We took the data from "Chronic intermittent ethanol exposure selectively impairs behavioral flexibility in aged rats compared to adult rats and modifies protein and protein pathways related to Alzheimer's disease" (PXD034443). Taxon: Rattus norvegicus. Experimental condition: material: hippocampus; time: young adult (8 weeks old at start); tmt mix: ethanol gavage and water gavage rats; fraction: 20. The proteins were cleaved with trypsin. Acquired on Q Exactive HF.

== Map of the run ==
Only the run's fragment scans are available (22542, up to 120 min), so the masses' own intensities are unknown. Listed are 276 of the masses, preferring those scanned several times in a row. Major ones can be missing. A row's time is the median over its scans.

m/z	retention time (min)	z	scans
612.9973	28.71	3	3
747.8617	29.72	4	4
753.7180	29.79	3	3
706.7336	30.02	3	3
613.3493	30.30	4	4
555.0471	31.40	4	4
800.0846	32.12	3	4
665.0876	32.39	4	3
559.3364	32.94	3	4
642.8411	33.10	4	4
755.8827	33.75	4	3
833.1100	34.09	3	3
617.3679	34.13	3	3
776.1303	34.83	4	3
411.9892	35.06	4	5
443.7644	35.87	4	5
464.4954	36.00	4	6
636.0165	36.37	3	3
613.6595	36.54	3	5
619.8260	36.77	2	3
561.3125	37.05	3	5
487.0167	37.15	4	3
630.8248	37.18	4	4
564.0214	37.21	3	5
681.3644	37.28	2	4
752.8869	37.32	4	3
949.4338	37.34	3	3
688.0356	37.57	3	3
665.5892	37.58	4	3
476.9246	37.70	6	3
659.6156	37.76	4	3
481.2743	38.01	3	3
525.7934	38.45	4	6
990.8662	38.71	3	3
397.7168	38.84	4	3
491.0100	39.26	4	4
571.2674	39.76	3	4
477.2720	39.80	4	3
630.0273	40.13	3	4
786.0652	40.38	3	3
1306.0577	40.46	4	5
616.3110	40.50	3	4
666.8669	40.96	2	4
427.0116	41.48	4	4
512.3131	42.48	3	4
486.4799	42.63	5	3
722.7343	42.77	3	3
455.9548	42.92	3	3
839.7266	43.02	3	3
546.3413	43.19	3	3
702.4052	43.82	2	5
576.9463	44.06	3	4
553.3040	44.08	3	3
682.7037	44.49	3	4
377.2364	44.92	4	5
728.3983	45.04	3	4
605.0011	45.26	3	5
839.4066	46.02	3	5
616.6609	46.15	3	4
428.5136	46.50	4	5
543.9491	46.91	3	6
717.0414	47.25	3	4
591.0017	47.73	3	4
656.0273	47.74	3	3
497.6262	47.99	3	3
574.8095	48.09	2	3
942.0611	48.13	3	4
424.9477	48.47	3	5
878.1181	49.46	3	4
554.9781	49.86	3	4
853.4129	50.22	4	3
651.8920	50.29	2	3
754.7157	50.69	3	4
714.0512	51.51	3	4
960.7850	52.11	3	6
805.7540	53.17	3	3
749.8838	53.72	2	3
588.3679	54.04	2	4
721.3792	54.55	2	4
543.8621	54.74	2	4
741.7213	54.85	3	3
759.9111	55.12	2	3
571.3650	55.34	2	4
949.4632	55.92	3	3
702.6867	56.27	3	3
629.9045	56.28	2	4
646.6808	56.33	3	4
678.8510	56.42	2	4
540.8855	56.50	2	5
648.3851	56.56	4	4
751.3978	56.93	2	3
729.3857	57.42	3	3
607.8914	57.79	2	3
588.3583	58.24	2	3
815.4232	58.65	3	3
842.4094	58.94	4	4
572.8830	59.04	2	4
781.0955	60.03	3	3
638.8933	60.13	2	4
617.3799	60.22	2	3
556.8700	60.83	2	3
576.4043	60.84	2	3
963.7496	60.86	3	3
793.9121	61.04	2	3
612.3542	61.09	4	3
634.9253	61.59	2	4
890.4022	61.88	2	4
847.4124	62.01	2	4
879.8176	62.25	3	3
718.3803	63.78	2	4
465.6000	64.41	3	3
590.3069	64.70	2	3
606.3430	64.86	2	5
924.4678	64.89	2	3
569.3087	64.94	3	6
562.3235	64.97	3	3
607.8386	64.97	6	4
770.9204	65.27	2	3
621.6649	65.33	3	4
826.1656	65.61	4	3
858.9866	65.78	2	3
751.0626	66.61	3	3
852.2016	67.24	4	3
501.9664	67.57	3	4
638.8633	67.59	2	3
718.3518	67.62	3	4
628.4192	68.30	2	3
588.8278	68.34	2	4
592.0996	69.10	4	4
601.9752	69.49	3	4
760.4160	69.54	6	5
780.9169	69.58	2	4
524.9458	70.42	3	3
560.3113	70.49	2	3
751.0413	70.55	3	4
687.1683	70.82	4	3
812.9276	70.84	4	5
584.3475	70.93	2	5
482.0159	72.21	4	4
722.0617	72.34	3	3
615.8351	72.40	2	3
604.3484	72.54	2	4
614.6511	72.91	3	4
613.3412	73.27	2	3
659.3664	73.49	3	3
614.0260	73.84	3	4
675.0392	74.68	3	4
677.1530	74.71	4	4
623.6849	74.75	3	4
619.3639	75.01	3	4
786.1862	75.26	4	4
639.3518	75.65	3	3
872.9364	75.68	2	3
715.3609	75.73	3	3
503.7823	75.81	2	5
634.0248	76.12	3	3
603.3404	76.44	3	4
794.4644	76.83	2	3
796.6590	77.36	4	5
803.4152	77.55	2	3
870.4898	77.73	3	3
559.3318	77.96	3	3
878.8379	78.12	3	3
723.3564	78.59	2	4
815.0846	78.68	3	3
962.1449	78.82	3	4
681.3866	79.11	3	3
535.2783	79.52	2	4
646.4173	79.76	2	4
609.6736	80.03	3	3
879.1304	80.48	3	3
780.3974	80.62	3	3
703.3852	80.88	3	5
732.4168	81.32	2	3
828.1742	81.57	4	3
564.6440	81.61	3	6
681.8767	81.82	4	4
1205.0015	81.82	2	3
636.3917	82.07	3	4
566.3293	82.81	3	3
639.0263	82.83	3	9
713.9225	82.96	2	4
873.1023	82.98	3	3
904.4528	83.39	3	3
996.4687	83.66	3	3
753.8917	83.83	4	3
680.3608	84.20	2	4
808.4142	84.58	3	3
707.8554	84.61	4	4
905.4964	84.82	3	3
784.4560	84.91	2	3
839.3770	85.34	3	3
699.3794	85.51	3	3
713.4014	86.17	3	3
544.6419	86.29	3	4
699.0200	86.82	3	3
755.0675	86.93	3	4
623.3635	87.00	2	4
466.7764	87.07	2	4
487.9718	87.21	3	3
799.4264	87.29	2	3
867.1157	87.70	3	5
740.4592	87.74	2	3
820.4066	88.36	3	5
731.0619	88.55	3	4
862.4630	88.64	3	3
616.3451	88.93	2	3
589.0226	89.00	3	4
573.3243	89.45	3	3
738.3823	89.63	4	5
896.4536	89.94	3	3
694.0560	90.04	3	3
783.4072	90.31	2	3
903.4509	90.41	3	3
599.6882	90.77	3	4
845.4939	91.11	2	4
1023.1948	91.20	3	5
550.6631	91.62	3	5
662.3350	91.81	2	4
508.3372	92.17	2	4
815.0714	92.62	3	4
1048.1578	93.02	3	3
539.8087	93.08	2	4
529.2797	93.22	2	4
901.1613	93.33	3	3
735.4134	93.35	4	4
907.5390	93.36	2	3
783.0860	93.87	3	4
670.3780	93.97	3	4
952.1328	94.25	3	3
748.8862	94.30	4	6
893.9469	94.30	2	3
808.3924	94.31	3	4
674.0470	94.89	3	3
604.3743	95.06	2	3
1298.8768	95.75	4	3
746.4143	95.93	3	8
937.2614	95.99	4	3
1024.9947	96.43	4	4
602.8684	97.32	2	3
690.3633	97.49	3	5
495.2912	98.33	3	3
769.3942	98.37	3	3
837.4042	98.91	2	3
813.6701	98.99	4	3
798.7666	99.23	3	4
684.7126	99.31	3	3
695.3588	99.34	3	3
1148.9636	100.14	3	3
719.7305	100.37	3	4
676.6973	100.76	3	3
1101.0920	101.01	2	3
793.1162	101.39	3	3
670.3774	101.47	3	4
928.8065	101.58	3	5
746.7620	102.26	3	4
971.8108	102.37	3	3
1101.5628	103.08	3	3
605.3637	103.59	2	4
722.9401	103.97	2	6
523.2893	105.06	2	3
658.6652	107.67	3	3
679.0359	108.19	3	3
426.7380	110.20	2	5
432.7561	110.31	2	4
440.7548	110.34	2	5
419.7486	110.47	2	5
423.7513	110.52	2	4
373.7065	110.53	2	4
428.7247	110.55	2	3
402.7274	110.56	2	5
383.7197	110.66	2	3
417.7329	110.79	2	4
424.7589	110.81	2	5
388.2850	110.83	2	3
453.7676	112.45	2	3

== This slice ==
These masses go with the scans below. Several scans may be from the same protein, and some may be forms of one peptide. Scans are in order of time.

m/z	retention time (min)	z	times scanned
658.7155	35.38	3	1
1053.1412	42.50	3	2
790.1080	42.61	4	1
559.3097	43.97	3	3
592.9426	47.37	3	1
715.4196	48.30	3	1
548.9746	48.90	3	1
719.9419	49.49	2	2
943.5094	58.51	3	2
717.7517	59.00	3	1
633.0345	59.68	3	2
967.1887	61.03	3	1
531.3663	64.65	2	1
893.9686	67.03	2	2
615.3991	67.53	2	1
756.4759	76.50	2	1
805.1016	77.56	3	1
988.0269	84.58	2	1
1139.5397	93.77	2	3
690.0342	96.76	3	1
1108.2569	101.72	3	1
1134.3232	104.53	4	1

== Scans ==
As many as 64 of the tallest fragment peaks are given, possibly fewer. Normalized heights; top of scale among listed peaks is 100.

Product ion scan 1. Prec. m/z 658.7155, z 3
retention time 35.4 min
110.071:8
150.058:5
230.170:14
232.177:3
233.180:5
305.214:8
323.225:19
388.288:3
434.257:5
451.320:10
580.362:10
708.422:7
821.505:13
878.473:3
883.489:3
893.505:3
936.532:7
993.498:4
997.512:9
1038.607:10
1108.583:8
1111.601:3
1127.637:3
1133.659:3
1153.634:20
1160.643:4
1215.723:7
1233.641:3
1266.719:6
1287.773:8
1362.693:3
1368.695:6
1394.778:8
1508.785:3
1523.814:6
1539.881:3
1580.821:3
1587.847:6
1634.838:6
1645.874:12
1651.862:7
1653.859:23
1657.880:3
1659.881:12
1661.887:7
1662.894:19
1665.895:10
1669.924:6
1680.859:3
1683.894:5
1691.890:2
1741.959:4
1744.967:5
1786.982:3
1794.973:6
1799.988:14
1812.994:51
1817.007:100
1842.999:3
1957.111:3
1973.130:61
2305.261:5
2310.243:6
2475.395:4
Fragment assignments: 451.320: y(1) | 580.362: y(2) | 708.422: y(3) | 821.505: y(4) | 936.532: y(5) | 1108.583: y(7) | 434.257: b(1) | 1038.607: b(4) | 1153.634: b(5) | 1266.719: b(6) | 1394.778: b(7) | 1523.814: b(8) | 305.214: tag ion
Putative peptide: [+304.2071]-EK[+304.2071]GDDLQEK[+304.2071]
Certainty: 99%

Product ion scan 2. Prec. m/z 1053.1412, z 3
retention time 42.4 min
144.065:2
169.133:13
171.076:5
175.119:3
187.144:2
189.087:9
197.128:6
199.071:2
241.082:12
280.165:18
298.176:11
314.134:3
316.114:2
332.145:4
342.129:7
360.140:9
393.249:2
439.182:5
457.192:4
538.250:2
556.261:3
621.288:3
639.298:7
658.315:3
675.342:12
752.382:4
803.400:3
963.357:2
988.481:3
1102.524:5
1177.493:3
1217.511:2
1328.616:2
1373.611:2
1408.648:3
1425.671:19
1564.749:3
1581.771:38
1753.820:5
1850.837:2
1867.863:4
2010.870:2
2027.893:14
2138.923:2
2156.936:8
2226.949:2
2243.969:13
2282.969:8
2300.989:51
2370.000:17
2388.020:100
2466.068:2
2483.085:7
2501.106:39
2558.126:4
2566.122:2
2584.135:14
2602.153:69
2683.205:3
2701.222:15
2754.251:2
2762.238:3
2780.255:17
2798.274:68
Fragment assignments: 175.119: y(1) | 675.342: y(6) | 803.400: y(7) | 988.481: y(9) | 1102.524: y(10) | 1328.616: y(12) | 1425.671: y(13) | 1581.771: y(14) | 1753.820: y(16) | 1867.863: y(17) | 2027.893: y(18) | 2156.936: y(19) | 2243.969: y(20) | 2300.989: y(21) | 2388.020: y(22) | 2501.106: y(23) | 2602.153: y(24) | 2701.222: y(25) | 2798.274: y(26) | 144.065: b(1) | 360.140: b(3) | 457.192: b(4) | 556.261: b(5) | 2226.949: b(21) | 2483.085: b(23) | 658.315: y(6)-17 | 1408.648: y(13)-17 | 1564.749: y(14)-17 | 1850.837: y(17)-17 | 2010.870: y(18)-17 | 2138.923: y(19)-18 | 2282.969: y(21)-18 | 2370.000: y(22)-18 | 2584.135: y(24)-18 | 2683.205: y(25)-18 | 2780.255: y(26)-18 | 241.082: b(2)-18 | 342.129: b(3)-18 | 439.182: b(4)-18 | 538.250: b(5)-18 | 639.298: b(6)-18 | 752.382: b(7)-18 | 332.145: a(3) | 169.133: int. PV-28 | 197.128: int. PV | 280.165: int. TPV-18 | 298.176: int. TPV | 314.134: int. DTP
Putative peptide: [+42.0106]-TDTPVTLSGSEC[+57.0215]NGDRPPENGQQPSSQTR
Certainty: 99%

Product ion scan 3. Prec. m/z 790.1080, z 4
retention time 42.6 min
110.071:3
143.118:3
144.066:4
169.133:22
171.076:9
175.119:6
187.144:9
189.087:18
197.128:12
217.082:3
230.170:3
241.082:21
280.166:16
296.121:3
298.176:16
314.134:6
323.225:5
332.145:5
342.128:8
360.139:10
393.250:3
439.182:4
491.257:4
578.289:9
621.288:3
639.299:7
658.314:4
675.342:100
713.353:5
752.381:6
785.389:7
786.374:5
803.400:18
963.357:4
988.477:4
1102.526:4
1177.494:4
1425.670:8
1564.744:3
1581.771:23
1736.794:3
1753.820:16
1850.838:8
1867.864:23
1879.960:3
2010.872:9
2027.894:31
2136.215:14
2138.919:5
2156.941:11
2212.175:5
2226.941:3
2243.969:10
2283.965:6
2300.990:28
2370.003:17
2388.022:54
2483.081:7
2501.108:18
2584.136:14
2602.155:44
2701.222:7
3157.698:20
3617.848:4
Same neutral mass as scan 2, at another charge and at about the same time. Recurring here: scan 2's y(18), y(19), y(20), y(21), y(22), y(23), y(24) and y(25).
Fragment assignments: 175.119: y(1) | 491.257: y(4) | 578.289: y(5) | 675.342: y(6) | 803.400: y(7) | 988.477: y(9) | 1102.526: y(10) | 1425.670: y(13) | 1581.771: y(14) | 1753.820: y(16) | 1867.864: y(17) | 2027.894: y(18) | 2156.941: y(19) | 2243.969: y(20) | 2300.990: y(21) | 2388.022: y(22) | 2501.108: y(23) | 2602.155: y(24) | 2701.222: y(25) | 144.066: b(1) | 360.139: b(3) | 2226.941: b(21) | 2483.081: b(23) | 658.314: y(6)-17 | 785.389: y(7)-18 | 786.374: y(7)-17 | 1564.744: y(14)-17 | 1736.794: y(16)-17 | 1850.838: y(17)-17 | 2010.872: y(18)-17 | 2138.919: y(19)-18 | 2283.965: y(21)-17 | 2370.003: y(22)-18 | 2584.136: y(24)-18 | 241.082: b(2)-18 | 342.128: b(3)-18 | 439.182: b(4)-18 | 639.299: b(6)-18 | 752.381: b(7)-18 | 332.145: a(3) | 169.133: int. PV-28 | 189.087: int. DT-28 | 197.128: int. PV | 217.082: int. DT | 280.166: int. TPV-18 | 296.121: int. DTP-18 | 298.176: int. TPV | 314.134: int. DTP
Putative peptide: [+42.0106]-TDTPVTLSGSEC[+57.0215]NGDRPPENGQQPSSQTR
Certainty: 99%

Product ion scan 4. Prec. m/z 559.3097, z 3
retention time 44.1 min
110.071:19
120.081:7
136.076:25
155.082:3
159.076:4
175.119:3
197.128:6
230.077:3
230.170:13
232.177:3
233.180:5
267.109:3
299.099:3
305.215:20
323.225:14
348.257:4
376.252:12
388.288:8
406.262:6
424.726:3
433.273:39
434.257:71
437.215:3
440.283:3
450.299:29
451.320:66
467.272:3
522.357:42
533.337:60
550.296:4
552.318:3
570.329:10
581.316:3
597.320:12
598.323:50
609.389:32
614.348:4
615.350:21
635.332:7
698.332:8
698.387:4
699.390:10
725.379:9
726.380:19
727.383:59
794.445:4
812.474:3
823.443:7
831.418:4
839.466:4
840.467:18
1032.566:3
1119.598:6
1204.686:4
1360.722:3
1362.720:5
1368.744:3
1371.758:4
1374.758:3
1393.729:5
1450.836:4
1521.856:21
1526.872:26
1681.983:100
Fragment assignments: 451.320: y(1) | 522.357: y(2) | 609.389: y(3) | 434.257: b(1) | 597.320: b(2) | 725.379: b(3) | 467.272: y(6)-18^2 | 406.262: a(1) | 136.076: immonium Y | 305.215: tag ion
Putative peptide: [+304.2071]-EYQLNDSAK[+304.2071]
Certainty: 99%

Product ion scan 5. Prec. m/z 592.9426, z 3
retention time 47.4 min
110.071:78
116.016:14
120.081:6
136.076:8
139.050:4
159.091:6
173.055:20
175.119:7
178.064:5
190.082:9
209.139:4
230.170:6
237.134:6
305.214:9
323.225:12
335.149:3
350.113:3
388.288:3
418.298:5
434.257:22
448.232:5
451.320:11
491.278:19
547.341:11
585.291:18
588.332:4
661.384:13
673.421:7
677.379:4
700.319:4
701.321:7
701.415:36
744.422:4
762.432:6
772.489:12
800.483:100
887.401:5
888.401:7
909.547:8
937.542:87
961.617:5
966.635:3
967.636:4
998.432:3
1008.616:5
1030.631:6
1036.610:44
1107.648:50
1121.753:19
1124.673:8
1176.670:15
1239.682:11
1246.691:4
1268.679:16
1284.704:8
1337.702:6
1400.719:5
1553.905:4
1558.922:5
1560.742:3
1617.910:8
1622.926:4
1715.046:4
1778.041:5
Fragment assignments: 190.082: y(2) | 350.113: y(3) | 434.257: b(1) | 491.278: b(2) | 588.332: b(3) | 701.415: b(4) | 800.483: b(5) | 937.542: b(6) | 1036.610: b(7) | 1107.648: b(8) | 173.055: y(2)-17 | 673.421: a(4) | 772.489: a(5) | 909.547: a(6) | 1008.616: a(7) | 209.139: int. VH-28 | 237.134: int. VH | 110.071: immonium H | 305.214: tag ion
Putative peptide: [+304.2071]-EGPLVHVAC[+57.0215]C[+57.0215]C[+57.0215]GN
Certainty: 99%

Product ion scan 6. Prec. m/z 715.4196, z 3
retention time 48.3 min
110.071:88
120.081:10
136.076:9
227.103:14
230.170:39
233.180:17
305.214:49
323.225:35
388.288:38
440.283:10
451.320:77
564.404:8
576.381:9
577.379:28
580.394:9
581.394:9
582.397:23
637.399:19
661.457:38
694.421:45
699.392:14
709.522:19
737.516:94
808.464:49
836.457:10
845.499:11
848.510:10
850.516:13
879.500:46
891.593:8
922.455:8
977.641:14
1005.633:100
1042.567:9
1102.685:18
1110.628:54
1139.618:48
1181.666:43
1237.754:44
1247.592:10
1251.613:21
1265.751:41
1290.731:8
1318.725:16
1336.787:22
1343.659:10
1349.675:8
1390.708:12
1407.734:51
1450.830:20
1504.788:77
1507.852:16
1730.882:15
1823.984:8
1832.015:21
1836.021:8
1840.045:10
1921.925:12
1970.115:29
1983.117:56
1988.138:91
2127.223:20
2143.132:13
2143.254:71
Fragment assignments: 451.320: y(1) | 637.399: y(2) | 694.421: y(3) | 808.464: y(4) | 879.500: y(5) | 1042.567: y(6) | 1139.618: y(7) | 1407.734: y(10) | 737.516: b(1) | 891.593: b(3) | 1005.633: b(4) | 1102.685: b(5) | 1265.751: b(6) | 1336.787: b(7) | 1450.830: b(8) | 1507.852: b(9) | 1390.708: y(10)-17 | 709.522: a(1) | 977.641: a(4) | 1237.754: a(6) | 136.076: immonium Y | 305.214: tag ion
Putative peptide: [+304.2071]-K[+304.2071]PGNPYANGWK[+304.2071]
Certainty: 99%

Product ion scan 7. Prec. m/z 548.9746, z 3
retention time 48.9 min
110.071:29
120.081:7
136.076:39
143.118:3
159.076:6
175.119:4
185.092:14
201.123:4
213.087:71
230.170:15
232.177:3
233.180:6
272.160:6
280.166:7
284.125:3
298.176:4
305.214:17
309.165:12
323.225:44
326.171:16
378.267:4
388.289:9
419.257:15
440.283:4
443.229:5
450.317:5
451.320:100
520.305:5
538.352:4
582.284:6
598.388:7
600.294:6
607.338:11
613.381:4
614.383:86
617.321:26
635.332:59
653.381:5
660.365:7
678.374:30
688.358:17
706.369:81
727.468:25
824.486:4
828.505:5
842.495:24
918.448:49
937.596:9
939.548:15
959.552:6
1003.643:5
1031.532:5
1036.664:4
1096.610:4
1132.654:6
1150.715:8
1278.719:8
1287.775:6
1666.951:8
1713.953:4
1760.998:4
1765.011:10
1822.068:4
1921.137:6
Fragment assignments: 451.320: y(1) | 614.383: y(2) | 727.468: y(3) | 842.495: y(4) | 939.548: y(5) | 419.257: b(1) | 635.332: b(3) | 706.369: b(4) | 918.448: b(6) | 1031.532: b(7) | 824.486: y(4)-18 | 617.321: b(3)-18 | 688.358: b(4)-18 | 520.305: a(2) | 607.338: a(3) | 678.374: a(4) | 159.076: int. SA | 185.092: int. PD-28 | 213.087: int. PD | 284.125: int. APD | 326.171: int. PDL | 136.076: immonium Y | 305.214: tag ion
Putative peptide: [+304.2071]-NESAPDLYK[+304.2071]
Certainty: 99%

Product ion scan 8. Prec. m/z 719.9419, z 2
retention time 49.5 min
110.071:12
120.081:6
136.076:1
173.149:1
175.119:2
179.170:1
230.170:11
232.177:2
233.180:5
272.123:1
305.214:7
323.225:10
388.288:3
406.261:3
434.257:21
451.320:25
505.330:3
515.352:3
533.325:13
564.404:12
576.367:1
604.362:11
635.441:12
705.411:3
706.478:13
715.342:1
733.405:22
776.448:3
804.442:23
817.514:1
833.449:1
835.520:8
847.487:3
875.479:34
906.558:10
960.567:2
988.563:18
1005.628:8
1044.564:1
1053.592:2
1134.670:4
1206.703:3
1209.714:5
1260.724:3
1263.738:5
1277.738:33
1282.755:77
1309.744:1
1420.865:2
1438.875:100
Fragment assignments: 451.320: y(1) | 564.404: y(2) | 635.441: y(3) | 706.478: y(4) | 835.520: y(5) | 906.558: y(6) | 1005.628: y(7) | 434.257: b(1) | 533.325: b(2) | 604.362: b(3) | 733.405: b(4) | 804.442: b(5) | 875.479: b(6) | 988.563: b(7) | 817.514: y(5)-18 | 406.261: a(1) | 505.330: a(2) | 576.367: a(3) | 705.411: a(4) | 776.448: a(5) | 847.487: a(6) | 960.567: a(7) | 1438.875: p | 272.123: int. AEA | 305.214: tag ion
Putative peptide: [+304.2071]-EVAEAAIK[+304.2071]
Certainty: 99%

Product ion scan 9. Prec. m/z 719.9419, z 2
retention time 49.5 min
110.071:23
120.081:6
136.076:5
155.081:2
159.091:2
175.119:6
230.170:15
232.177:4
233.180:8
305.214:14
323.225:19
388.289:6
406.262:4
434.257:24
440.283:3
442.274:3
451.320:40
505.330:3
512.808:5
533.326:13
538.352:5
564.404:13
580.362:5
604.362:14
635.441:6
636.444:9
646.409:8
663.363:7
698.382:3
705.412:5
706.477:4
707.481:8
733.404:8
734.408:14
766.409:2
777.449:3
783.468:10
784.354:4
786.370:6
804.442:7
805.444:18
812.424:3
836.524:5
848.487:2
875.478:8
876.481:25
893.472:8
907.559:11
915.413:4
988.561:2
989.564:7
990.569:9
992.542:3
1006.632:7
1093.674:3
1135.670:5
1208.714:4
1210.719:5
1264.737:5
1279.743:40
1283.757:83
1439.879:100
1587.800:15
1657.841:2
The same precursor as scan 8 and at about the same time. The peaks in common include scan 8's b(4), b(5), b(6), b(7), y(1), y(2), y(3) and y(4).
Fragment assignments: 451.320: y(1) | 564.404: y(2) | 635.441: y(3) | 706.477: y(4) | 434.257: b(1) | 533.326: b(2) | 604.362: b(3) | 733.404: b(4) | 804.442: b(5) | 875.478: b(6) | 988.561: b(7) | 406.262: a(1) | 505.330: a(2) | 705.412: a(4) | 305.214: tag ion
Putative peptide: [+304.2071]-EVAEAAIK[+304.2071]
Certainty: 99%

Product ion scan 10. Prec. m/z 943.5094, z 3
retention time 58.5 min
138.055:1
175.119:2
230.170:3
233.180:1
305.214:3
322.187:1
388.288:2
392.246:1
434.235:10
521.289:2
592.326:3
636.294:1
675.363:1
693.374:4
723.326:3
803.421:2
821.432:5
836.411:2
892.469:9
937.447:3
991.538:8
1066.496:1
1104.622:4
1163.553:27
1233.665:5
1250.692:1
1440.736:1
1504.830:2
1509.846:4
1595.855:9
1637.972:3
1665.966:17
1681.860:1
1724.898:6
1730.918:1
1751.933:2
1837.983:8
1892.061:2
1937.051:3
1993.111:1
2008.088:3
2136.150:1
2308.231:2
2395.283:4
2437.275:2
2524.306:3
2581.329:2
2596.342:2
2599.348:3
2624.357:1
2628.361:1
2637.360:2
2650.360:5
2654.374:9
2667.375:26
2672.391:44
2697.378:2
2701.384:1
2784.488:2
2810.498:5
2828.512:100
Fragment assignments: 175.119: y(1) | 434.235: y(4) | 636.294: y(6) | 723.326: y(7) | 836.411: y(8) | 1066.496: y(10) | 1163.553: y(11) | 1595.855: y(12) | 1724.898: y(13) | 1837.983: y(14) | 1937.051: y(15) | 2008.088: y(16) | 2136.150: y(17) | 2308.231: y(19) | 2437.275: y(20) | 392.246: b(1) | 521.289: b(2) | 592.326: b(3) | 693.374: b(4) | 821.432: b(5) | 892.469: b(6) | 991.538: b(7) | 1104.622: b(8) | 1233.665: b(9) | 1665.966: b(10) | 1892.061: b(12) | 1993.111: b(13) | 2395.283: b(17) | 675.363: b(4)-18 | 803.421: b(5)-18 | 2637.360: b(20)-17 | 1637.972: a(10) | 2828.512: p | 305.214: tag ion
Putative peptide: [+304.2071]-SEATQAVLEK[+304.2071]PETLSSDASTR
Certainty: 99%

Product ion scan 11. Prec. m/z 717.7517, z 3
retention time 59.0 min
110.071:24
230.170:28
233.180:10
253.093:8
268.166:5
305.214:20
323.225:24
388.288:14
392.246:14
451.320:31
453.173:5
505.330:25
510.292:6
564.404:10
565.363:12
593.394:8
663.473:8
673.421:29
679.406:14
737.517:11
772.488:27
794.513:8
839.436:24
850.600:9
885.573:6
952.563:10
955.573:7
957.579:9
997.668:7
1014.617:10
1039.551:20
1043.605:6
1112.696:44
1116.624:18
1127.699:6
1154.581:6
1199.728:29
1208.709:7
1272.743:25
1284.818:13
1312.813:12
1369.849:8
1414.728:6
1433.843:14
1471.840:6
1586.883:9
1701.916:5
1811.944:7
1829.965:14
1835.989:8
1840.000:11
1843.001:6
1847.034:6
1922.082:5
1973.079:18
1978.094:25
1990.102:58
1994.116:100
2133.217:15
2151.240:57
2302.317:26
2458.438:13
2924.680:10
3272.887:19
Fragment assignments: 451.320: y(1) | 565.363: y(2) | 679.406: y(3) | 839.436: y(4) | 1039.551: y(6) | 1154.581: y(7) | 1414.728: y(9) | 737.517: b(1) | 850.600: b(2) | 997.668: b(3) | 1112.696: b(4) | 1199.728: b(5) | 1312.813: b(6) | 1586.883: b(8) | 1284.818: a(6) | 2151.240: p | 305.214: tag ion
Putative peptide: [+304.2071]-K[+304.2071]LFDSIC[+57.0215]NNK[+304.2071]
Certainty: 99%

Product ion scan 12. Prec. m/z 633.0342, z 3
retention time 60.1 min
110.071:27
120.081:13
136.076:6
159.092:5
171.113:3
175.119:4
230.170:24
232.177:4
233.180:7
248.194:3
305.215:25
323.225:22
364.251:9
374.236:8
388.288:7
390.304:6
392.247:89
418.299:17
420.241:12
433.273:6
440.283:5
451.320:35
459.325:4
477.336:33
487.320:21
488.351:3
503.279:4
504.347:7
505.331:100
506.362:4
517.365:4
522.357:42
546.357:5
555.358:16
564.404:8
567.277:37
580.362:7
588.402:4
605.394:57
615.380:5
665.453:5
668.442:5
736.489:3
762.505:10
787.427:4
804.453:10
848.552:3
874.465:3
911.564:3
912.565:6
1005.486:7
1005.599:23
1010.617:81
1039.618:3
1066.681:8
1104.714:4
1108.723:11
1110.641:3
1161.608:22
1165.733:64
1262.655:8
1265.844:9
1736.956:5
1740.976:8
Fragment assignments: 451.320: y(1) | 522.357: y(2) | 736.489: y(4) | 418.299: b(1) | 804.453: b(4) | 1161.608: b(7) | 1262.655: b(8) | 504.347: y(2)-18 | 505.331: y(2)-17 | 787.427: b(4)-17 | 390.304: a(1) | 305.215: tag ion
Putative peptide: [+304.2071]-IRDDLEDTLAK[+304.2071]
Certainty: 99%

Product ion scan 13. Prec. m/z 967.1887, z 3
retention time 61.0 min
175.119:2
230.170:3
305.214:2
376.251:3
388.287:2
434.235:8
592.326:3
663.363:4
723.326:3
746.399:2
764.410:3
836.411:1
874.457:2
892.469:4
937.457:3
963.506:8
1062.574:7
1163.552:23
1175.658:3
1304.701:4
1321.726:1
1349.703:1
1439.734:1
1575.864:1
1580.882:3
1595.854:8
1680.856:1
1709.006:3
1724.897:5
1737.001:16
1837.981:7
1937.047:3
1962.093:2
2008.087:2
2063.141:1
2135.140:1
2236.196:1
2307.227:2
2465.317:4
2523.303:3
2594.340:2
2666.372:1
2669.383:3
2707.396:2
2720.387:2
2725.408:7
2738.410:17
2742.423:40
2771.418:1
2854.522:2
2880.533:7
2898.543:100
Compared with scan 10, the neutral mass is about 71.04 Da heavier. Recurring here: scan 10's y(7), y(8), y(11), y(12), y(13), y(14), y(15) and y(16). Shifted by that mass: scan 10's b(2) to 592.326 (b(3) here), b(3) to 663.363 (b(4) here), b(4) to 764.410 (b(5) here), b(5) to 892.469 (b(6) here), b(6) to 963.506 (b(7) here).
Fragment assignments: 175.119: y(1) | 434.235: y(4) | 723.326: y(7) | 836.411: y(8) | 937.457: y(9) | 1163.552: y(11) | 1595.854: y(12) | 1724.897: y(13) | 1837.981: y(14) | 1937.047: y(15) | 2008.087: y(16) | 376.251: b(1) | 592.326: b(3) | 663.363: b(4) | 764.410: b(5) | 892.469: b(6) | 963.506: b(7) | 1062.574: b(8) | 1175.658: b(9) | 1304.701: b(10) | 1737.001: b(11) | 746.399: b(5)-18 | 874.457: b(6)-18 | 1709.006: a(11) | 305.214: tag ion
Putative peptide: [+304.2071]-ASEATQAVLEK[+304.2071]PETLSSDASTR
Certainty: 99%

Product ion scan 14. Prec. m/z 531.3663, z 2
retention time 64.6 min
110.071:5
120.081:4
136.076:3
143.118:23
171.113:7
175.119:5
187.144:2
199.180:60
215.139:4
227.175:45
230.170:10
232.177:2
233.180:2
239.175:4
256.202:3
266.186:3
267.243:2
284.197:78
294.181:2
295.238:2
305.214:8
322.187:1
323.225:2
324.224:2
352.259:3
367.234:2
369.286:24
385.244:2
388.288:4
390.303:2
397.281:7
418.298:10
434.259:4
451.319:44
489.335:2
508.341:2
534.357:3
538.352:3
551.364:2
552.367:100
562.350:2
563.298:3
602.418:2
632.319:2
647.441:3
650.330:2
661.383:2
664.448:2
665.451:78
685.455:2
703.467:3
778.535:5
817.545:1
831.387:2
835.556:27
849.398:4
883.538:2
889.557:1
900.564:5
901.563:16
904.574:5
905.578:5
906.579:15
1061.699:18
Fragment assignments: 451.319: y(1) | 552.367: y(2) | 665.451: y(3) | 778.535: y(4) | 835.556: y(5) | 227.175: b(2) | 284.197: b(3) | 397.281: b(4) | 534.357: y(2)-18 | 647.441: y(3)-18 | 817.545: y(5)-18 | 266.186: b(3)-18 | 199.180: a(2) | 256.202: a(3) | 369.286: a(4) | 143.118: int. LG-28 | 171.113: int. LG | 187.144: int. IT-28 | 215.139: int. IT | 385.244: int. GIIT | 305.214: tag ion
Putative peptide: LLGIITK[+304.2071]
Certainty: 90%
Other candidates: LLGLITK[+304.2071] 10%
Mass alone cannot separate the I and L versions.

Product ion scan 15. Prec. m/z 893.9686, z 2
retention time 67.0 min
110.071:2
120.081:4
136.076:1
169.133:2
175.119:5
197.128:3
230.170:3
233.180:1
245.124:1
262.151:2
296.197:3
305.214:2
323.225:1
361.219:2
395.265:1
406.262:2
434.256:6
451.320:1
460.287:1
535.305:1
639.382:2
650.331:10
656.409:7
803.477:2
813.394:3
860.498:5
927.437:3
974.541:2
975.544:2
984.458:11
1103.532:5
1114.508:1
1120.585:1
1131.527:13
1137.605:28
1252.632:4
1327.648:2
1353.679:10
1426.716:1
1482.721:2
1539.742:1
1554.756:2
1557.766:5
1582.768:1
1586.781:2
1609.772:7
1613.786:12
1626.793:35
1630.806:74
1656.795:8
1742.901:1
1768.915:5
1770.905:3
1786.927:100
Fragment assignments: 175.119: y(1) | 262.151: y(2) | 361.219: y(3) | 460.287: y(4) | 656.409: y(6) | 803.477: y(7) | 860.498: y(8) | 974.541: y(9) | 1137.605: y(10) | 1252.632: y(11) | 1353.679: y(12) | 434.256: b(1) | 535.305: b(2) | 650.331: b(3) | 813.394: b(4) | 927.437: b(5) | 984.458: b(6) | 1131.527: b(7) | 1327.648: b(9) | 1426.716: b(10) | 245.124: y(2)-17 | 639.382: y(6)-17 | 1120.585: y(10)-17 | 1114.508: b(7)-17 | 406.262: a(1) | 1103.532: a(7) | 1786.927: p | 296.197: int. PVV | 395.265: int. PVVV | 120.081: immonium F | 136.076: immonium Y | 305.214: tag ion | 975.544: y(9) iso1
Putative peptide: [+304.2071]-ETDYNGFPVVVSR
Certainty: 99%

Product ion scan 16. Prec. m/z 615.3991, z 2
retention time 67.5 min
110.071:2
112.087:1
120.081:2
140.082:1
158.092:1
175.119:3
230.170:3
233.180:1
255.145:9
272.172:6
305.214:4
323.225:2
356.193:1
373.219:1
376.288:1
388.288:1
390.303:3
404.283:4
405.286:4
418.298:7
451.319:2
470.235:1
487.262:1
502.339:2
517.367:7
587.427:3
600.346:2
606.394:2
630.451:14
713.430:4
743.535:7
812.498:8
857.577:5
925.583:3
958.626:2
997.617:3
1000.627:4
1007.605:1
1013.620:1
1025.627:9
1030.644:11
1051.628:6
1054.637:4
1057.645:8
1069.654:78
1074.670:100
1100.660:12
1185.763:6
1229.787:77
Fragment assignments: 175.119: y(1) | 272.172: y(2) | 373.219: y(3) | 487.262: y(4) | 600.346: y(5) | 713.430: y(6) | 812.498: y(7) | 418.298: b(1) | 517.367: b(2) | 630.451: b(3) | 743.535: b(4) | 857.577: b(5) | 958.626: b(6) | 158.092: y(1)-17 | 255.145: y(2)-17 | 356.193: y(3)-17 | 470.235: y(4)-17 | 390.303: a(1) | 606.394: p-18^2 | 1229.787: p | 112.087: immonium R-17 | 305.214: tag ion
Putative peptide: [+304.2071]-LVLINTPR
Certainty: 99%

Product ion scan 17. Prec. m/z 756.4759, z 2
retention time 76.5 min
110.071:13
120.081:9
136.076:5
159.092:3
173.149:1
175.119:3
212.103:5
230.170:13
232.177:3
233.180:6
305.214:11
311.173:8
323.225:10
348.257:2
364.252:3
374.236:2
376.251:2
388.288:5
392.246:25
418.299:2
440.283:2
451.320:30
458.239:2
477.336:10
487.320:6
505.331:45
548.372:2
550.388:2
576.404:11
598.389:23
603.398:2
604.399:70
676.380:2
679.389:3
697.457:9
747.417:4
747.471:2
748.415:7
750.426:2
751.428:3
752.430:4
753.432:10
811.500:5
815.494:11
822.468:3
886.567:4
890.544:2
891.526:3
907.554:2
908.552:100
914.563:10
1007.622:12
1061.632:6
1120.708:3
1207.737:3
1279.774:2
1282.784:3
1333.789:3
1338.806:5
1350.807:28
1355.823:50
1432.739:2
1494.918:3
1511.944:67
Fragment assignments: 451.320: y(1) | 598.389: y(2) | 697.457: y(3) | 811.500: y(4) | 908.552: y(5) | 1007.622: y(6) | 1120.708: y(7) | 392.246: b(1) | 505.331: b(2) | 604.399: b(3) | 815.494: b(5) | 914.563: b(6) | 1061.632: b(7) | 891.526: y(5)-17 | 487.320: b(2)-18 | 364.252: a(1) | 477.336: a(2) | 576.404: a(3) | 886.567: a(6) | 747.471: p-18^2 | 1511.944: p | 212.103: int. PN | 311.173: int. VPN | 458.239: int. PNVF | 120.081: immonium F | 305.214: tag ion
Putative peptide: [+304.2071]-SIVPNVFK[+304.2071]
Certainty: 99%

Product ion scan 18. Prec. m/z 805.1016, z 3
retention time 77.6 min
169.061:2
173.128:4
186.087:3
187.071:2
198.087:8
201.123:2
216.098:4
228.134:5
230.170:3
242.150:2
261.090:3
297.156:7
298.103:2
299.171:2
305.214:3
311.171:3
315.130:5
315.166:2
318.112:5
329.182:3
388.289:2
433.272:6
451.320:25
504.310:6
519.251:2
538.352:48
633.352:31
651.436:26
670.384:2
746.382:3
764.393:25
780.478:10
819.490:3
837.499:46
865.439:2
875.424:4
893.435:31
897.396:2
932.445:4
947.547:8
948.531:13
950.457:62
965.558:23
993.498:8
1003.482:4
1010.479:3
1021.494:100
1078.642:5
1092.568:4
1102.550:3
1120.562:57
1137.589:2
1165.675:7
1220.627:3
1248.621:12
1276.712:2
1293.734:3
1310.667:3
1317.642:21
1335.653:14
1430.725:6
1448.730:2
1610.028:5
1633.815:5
Fragment assignments: 451.320: y(1) | 538.352: y(2) | 651.436: y(3) | 780.478: y(4) | 837.499: y(5) | 965.558: y(6) | 1078.642: y(7) | 1165.675: y(8) | 1293.734: y(9) | 433.272: b(1) | 504.310: b(2) | 633.352: b(3) | 764.393: b(4) | 893.435: b(5) | 950.457: b(6) | 1021.494: b(7) | 1120.562: b(8) | 1248.621: b(9) | 1335.653: b(10) | 1448.730: b(11) | 1633.815: b(13) | 819.490: y(5)-18 | 947.547: y(6)-18 | 948.531: y(6)-17 | 1276.712: y(9)-17 | 746.382: b(4)-18 | 875.424: b(5)-18 | 932.445: b(6)-18 | 1003.482: b(7)-18 | 1102.550: b(8)-18 | 1317.642: b(10)-18 | 1430.725: b(11)-18 | 865.439: a(5) | 993.498: a(7) | 1092.568: a(8) | 1220.627: a(9) | 169.061: int. EG-18 | 173.128: int. SI-28 | 186.087: int. QG | 187.071: int. EG | 198.087: int. QS-18 | 201.123: int. SI | 216.098: int. QS | 228.134: int. VQ | 242.150: int. IQ | 261.090: int. EM | 297.156: int. VQS-18 | 299.171: int. AVQ | 311.171: int. QSI-18 | 315.130: int. QGE | 315.166: int. VQS | 318.112: int. MEG | 329.182: int. QSI | 305.214: tag ion
Putative peptide: [+304.2071]-QAEMEGAVQSIQGELSK[+304.2071]
Certainty: 99%

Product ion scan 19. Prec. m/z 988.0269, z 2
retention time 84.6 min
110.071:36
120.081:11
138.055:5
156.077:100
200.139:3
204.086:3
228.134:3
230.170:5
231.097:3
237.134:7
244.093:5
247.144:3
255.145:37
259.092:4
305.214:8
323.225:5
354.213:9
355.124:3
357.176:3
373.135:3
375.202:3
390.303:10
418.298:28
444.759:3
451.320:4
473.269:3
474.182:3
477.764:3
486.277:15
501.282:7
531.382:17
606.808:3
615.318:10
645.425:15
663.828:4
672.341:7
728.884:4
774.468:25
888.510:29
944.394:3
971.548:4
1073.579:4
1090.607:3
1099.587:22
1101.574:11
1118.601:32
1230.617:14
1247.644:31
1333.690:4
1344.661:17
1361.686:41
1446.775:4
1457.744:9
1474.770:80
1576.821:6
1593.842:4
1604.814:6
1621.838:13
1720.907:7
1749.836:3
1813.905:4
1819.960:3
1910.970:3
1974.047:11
Fragment assignments: 156.077: y(1) | 255.145: y(2) | 354.213: y(3) | 501.282: y(4) | 418.298: b(1) | 531.382: b(2) | 645.425: b(3) | 774.468: b(4) | 888.510: b(5) | 1118.601: b(7) | 1247.644: b(8) | 1361.686: b(9) | 1474.770: b(10) | 1621.838: b(11) | 1720.907: b(12) | 1819.960: b(13) | 237.134: y(2)-18 | 971.548: b(6)-18 | 1101.574: b(7)-17 | 1230.617: b(8)-17 | 1344.661: b(9)-17 | 1457.744: b(10)-17 | 1604.814: b(11)-17 | 390.303: a(1) | 1090.607: a(7) | 1333.690: a(9) | 1446.775: a(10) | 1593.842: a(11) | 200.139: int. LN-28 | 228.134: int. LN | 231.097: int. TE | 244.093: int. NE | 247.144: int. FV | 259.092: int. EE | 355.124: int. EEN-18 | 357.176: int. LNE | 373.135: int. EEN | 375.202: int. NLF | 474.182: int. ENTE | 110.071: immonium H | 120.081: immonium F | 305.214: tag ion
Putative peptide: [+304.2071]-ILNENTEENLFVVH
Certainty: 99%

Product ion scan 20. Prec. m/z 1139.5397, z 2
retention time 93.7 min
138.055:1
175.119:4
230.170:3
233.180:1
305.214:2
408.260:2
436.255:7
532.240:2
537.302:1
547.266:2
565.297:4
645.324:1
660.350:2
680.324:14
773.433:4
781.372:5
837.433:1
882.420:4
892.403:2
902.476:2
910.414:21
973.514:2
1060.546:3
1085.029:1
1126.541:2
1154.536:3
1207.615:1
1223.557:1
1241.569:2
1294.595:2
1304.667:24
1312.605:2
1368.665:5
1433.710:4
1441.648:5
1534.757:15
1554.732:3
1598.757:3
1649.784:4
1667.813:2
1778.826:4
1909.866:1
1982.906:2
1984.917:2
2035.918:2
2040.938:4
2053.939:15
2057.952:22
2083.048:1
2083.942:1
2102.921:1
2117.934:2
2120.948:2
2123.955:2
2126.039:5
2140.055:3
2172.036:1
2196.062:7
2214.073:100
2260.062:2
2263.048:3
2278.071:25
Fragment assignments: 175.119: y(1) | 837.433: y(7) | 1368.665: y(12) | 1598.757: y(14) | 436.255: b(1) | 565.297: b(2) | 680.324: b(3) | 781.372: b(4) | 910.414: b(5) | 1154.536: b(7) | 1241.569: b(8) | 1312.605: b(9) | 1441.648: b(10) | 1554.732: b(11) | 1667.813: b(12) | 547.266: y(5)-64 | 660.350: y(6)-64 | 773.433: y(7)-64 | 902.476: y(8)-64 | 973.514: y(9)-64 | 1060.546: y(10)-64 | 1207.615: y(11)-64 | 1304.667: y(12)-64 | 1433.710: y(13)-64 | 1534.757: y(14)-64 | 1649.784: y(15)-64 | 1778.826: y(16)-64 | 892.403: b(5)-18 | 1223.557: b(8)-18 | 1294.595: b(9)-18 | 408.260: a(1) | 537.302: a(2) | 882.420: a(5) | 1126.541: a(7) | 2278.071: p | 532.240: int. PFSAE | 645.324: int. PFSAEL | 305.214: tag ion
Putative peptide: [+304.2071]-MEDTEPFSAELLSAM[+15.9949]MR
Certainty: 50%
Other candidates: [+304.2071]-MEDTEPFSAELLSAMM[+15.9949]R 50%
These differ only in where the modification sits.

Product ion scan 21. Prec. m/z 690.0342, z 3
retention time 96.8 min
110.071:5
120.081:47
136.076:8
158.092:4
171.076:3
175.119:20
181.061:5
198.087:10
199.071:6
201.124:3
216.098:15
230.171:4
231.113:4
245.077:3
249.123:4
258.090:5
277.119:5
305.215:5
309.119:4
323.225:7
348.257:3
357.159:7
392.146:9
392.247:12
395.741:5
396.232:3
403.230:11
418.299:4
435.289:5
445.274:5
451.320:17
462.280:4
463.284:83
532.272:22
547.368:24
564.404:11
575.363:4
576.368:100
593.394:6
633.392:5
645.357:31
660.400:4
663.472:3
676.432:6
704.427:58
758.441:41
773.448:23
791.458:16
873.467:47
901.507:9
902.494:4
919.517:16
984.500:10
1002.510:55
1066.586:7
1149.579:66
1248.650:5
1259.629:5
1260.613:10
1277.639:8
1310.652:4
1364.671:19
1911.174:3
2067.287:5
Fragment assignments: 175.119: y(1) | 403.230: y(3) | 532.272: y(4) | 645.357: y(5) | 758.441: y(6) | 873.467: y(7) | 1002.510: y(8) | 1149.579: y(9) | 1277.639: y(10) | 1364.671: y(11) | 392.247: b(1) | 463.284: b(2) | 576.368: b(3) | 704.427: b(4) | 791.458: b(5) | 919.517: b(6) | 1066.586: b(7) | 1310.652: b(9) | 158.092: y(1)-17 | 984.500: y(8)-18 | 1259.629: y(10)-18 | 1260.613: y(10)-17 | 445.274: b(2)-18 | 773.448: b(5)-18 | 901.507: b(6)-18 | 902.494: b(6)-17 | 435.289: a(2) | 676.432: a(4) | 198.087: int. QS-18 | 216.098: int. QS | 245.077: int. ED | 249.123: int. FE-28 | 277.119: int. FE | 392.146: int. FED | 120.081: immonium F | 305.215: tag ion
Putative peptide: [+304.2071]-SALQSQFEDLLEEVR
Certainty: 99%

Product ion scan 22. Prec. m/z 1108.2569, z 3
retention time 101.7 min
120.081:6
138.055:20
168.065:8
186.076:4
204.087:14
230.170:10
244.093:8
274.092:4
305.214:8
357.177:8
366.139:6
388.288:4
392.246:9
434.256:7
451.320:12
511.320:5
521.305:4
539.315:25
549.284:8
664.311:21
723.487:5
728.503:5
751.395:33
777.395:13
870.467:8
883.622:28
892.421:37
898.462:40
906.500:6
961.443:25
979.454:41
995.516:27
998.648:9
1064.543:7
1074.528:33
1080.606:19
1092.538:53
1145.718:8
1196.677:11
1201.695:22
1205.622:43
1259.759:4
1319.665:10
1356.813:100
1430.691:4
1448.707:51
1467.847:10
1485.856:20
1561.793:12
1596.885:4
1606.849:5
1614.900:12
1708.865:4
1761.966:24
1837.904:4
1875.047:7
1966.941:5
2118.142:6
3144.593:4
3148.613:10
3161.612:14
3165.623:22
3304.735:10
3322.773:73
Fragment assignments: 451.320: y(1) | 883.622: y(2) | 998.648: y(3) | 1145.718: y(4) | 1259.759: y(5) | 1356.813: y(6) | 1485.856: y(7) | 1614.900: y(8) | 1761.966: y(9) | 1875.047: y(10) | 2118.142: y(12) | 434.256: b(1) | 549.284: b(2) | 664.311: b(3) | 777.395: b(4) | 892.421: b(5) | 979.454: b(6) | 1092.538: b(7) | 1205.622: b(8) | 1319.665: b(9) | 1448.707: b(10) | 1561.793: b(11) | 1708.865: b(12) | 1837.904: b(13) | 1966.941: b(14) | 1467.847: y(7)-18 | 1596.885: y(8)-18 | 961.443: b(6)-18 | 1074.528: b(7)-18 | 1430.691: b(10)-18 | 1064.543: a(7) | 244.093: int. NE | 357.177: int. INE | 906.500: int. PNFDK[+304.2071] | 120.081: immonium F | 305.214: tag ion
Putative peptide: [+304.2071]-EDDLDSLINEIFEEPNFDK[+304.2071]K[+304.2071]
Certainty: 99%

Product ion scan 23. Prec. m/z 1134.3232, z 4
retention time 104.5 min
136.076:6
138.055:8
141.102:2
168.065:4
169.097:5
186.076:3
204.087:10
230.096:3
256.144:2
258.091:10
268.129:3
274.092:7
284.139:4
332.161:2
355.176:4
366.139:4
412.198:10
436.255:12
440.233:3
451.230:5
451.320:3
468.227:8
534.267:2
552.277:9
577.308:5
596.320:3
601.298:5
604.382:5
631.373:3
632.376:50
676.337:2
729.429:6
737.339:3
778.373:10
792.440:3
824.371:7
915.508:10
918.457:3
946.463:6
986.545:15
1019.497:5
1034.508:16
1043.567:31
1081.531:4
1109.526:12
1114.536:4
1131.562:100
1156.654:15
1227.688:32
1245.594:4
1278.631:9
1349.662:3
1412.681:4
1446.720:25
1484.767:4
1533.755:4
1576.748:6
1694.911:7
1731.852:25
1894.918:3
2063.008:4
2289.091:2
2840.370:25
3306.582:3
Fragment assignments: 577.308: y(5) | 737.339: y(6) | 824.371: y(7) | 1034.508: y(9) | 1131.562: y(10) | 1278.631: y(11) | 1349.662: y(12) | 1446.720: y(13) | 1533.755: y(14) | 1731.852: y(16) | 1894.918: y(17) | 2063.008: y(19) | 2289.091: y(21) | 2840.370: y(26) | 436.255: b(1) | 632.376: b(3) | 729.429: b(4) | 915.508: b(5) | 986.545: b(6) | 1043.567: b(7) | 1156.654: b(8) | 1227.688: b(9) | 1484.767: b(11) | 1694.911: b(13) | 1114.536: y(10)-17 | 604.382: a(3) | 141.102: int. AP-28 | 169.097: int. AP | 230.096: int. PC[+57.0215]-28 | 256.144: int. PW-28 | 258.091: int. PC[+57.0215] | 284.139: int. PW | 332.161: int. PAY | 355.176: int. PWA | 412.198: int. PWAG | 451.230: int. PPQQ | 468.227: int. PC[+57.0215]PL | 552.277: int. PPQQT | 596.320: int. PWAGLA | 601.298: int. PTSPAF | 136.076: immonium Y
Putative peptide: [+304.2071]-MPVPWAGLAPC[+57.0215]PLPPQQTPEPAYPTSPAFPPLSC[+57.0215]PFASR
Certainty: 99%

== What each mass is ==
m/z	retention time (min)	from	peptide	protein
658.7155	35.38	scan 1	[+304.2071]-EK[+304.2071]GDDLQEK[+304.2071]	Akap9
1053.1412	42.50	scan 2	[+42.0106]-TDTPVTLSGSEC[+57.0215]NGDRPPENGQQPSSQTR	Ermn
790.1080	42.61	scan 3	[+42.0106]-TDTPVTLSGSEC[+57.0215]NGDRPPENGQQPSSQTR	Ermn
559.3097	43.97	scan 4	[+304.2071]-EYQLNDSAK[+304.2071]	Gnao1
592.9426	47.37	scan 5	[+304.2071]-EGPLVHVAC[+57.0215]C[+57.0215]C[+57.0215]GN	Clcn4 (or a close relative)
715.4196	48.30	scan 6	[+304.2071]-K[+304.2071]PGNPYANGWK[+304.2071]	Rbfox3
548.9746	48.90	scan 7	[+304.2071]-NESAPDLYK[+304.2071]	Usp11
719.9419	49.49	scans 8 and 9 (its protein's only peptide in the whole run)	[+304.2071]-EVAEAAIK[+304.2071]	Osgepl1 (rests on one peptide)
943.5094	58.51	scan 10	[+304.2071]-SEATQAVLEK[+304.2071]PETLSSDASTR	Acadvl
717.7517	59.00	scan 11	[+304.2071]-K[+304.2071]LFDSIC[+57.0215]NNK[+304.2071]	a variant or close relative of Gnao1
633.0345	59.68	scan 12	[+304.2071]-IRDDLEDTLAK[+304.2071]	Akap9
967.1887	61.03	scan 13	[+304.2071]-ASEATQAVLEK[+304.2071]PETLSSDASTR	Acadvl
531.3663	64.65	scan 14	LLGIITK[+304.2071]	Clcn4 (or a close relative)
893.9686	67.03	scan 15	[+304.2071]-ETDYNGFPVVVSR	Clcn4
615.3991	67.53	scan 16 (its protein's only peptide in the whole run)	[+304.2071]-LVLINTPR	Hyi (rests on one peptide)
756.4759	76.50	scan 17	[+304.2071]-SIVPNVFK[+304.2071]	Usp11
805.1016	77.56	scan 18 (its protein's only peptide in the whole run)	[+304.2071]-QAEMEGAVQSIQGELSK[+304.2071]	Cavin1 (rests on one peptide)
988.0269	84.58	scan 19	[+304.2071]-ILNENTEENLFVVH	Ermn
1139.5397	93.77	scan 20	[+304.2071]-MEDTEPFSAELLSAM[+15.9949]MR (site uncertain)	Gnao1
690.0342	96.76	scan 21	[+304.2071]-SALQSQFEDLLEEVR	Akap9
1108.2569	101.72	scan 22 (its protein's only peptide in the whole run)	[+304.2071]-EDDLDSLINEIFEEPNFDK[+304.2071]K[+304.2071]	Cfap418 (rests on one peptide)
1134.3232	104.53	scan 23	[+304.2071]-MPVPWAGLAPC[+57.0215]PLPPQQTPEPAYPTSPAFPPLSC[+57.0215]PFASR	Rbfox3

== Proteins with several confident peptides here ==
- Scans 1, 12 and 21: 3 peptides of A-kinase anchoring protein 9 (Akap9, A0A0G2K548). These scans cover residues 504-518, 741-749 and 848-858 of its 3847 residues.
- Scans 2, 3 and 19: 2 peptides of Ermin (Ermn, Q5RJL0). These scans cover residues 2-30 and 77-90 of its 282 residues.
- Scans 4, 11 and 20: 3 peptides of Guanine nucleotide-binding protein G(o) subunit alpha (Gnao1, P59215) or of its close relatives.
- Scans 5, 14 and 15: 3 peptides of H(+)/Cl(-) exchange transporter 4 (Clcn4, P51794). These scans cover residues 211-223, 615-627 and 720-726 of its 747 residues. 2 of the peptides could also come from a close relative.
- Scans 6 and 23: 2 peptides of RNA binding protein fox-1 homolog (Rbfox3, A6HL63). These scans cover residues 182-192 and 261-299 of its 375 residues.
- Scans 7 and 17: 2 peptides of Ubiquitin carboxyl-terminal hydrolase 11 (Usp11, Q5D006). These scans cover residues 324-331 and 822-830 of its 921 residues.
- Scans 10 and 13: 2 peptides of Very long-chain specific acyl-CoA dehydrogenase, mitochondrial (Acadvl, P45953). These scans cover residues 41-62 of its 655 residues.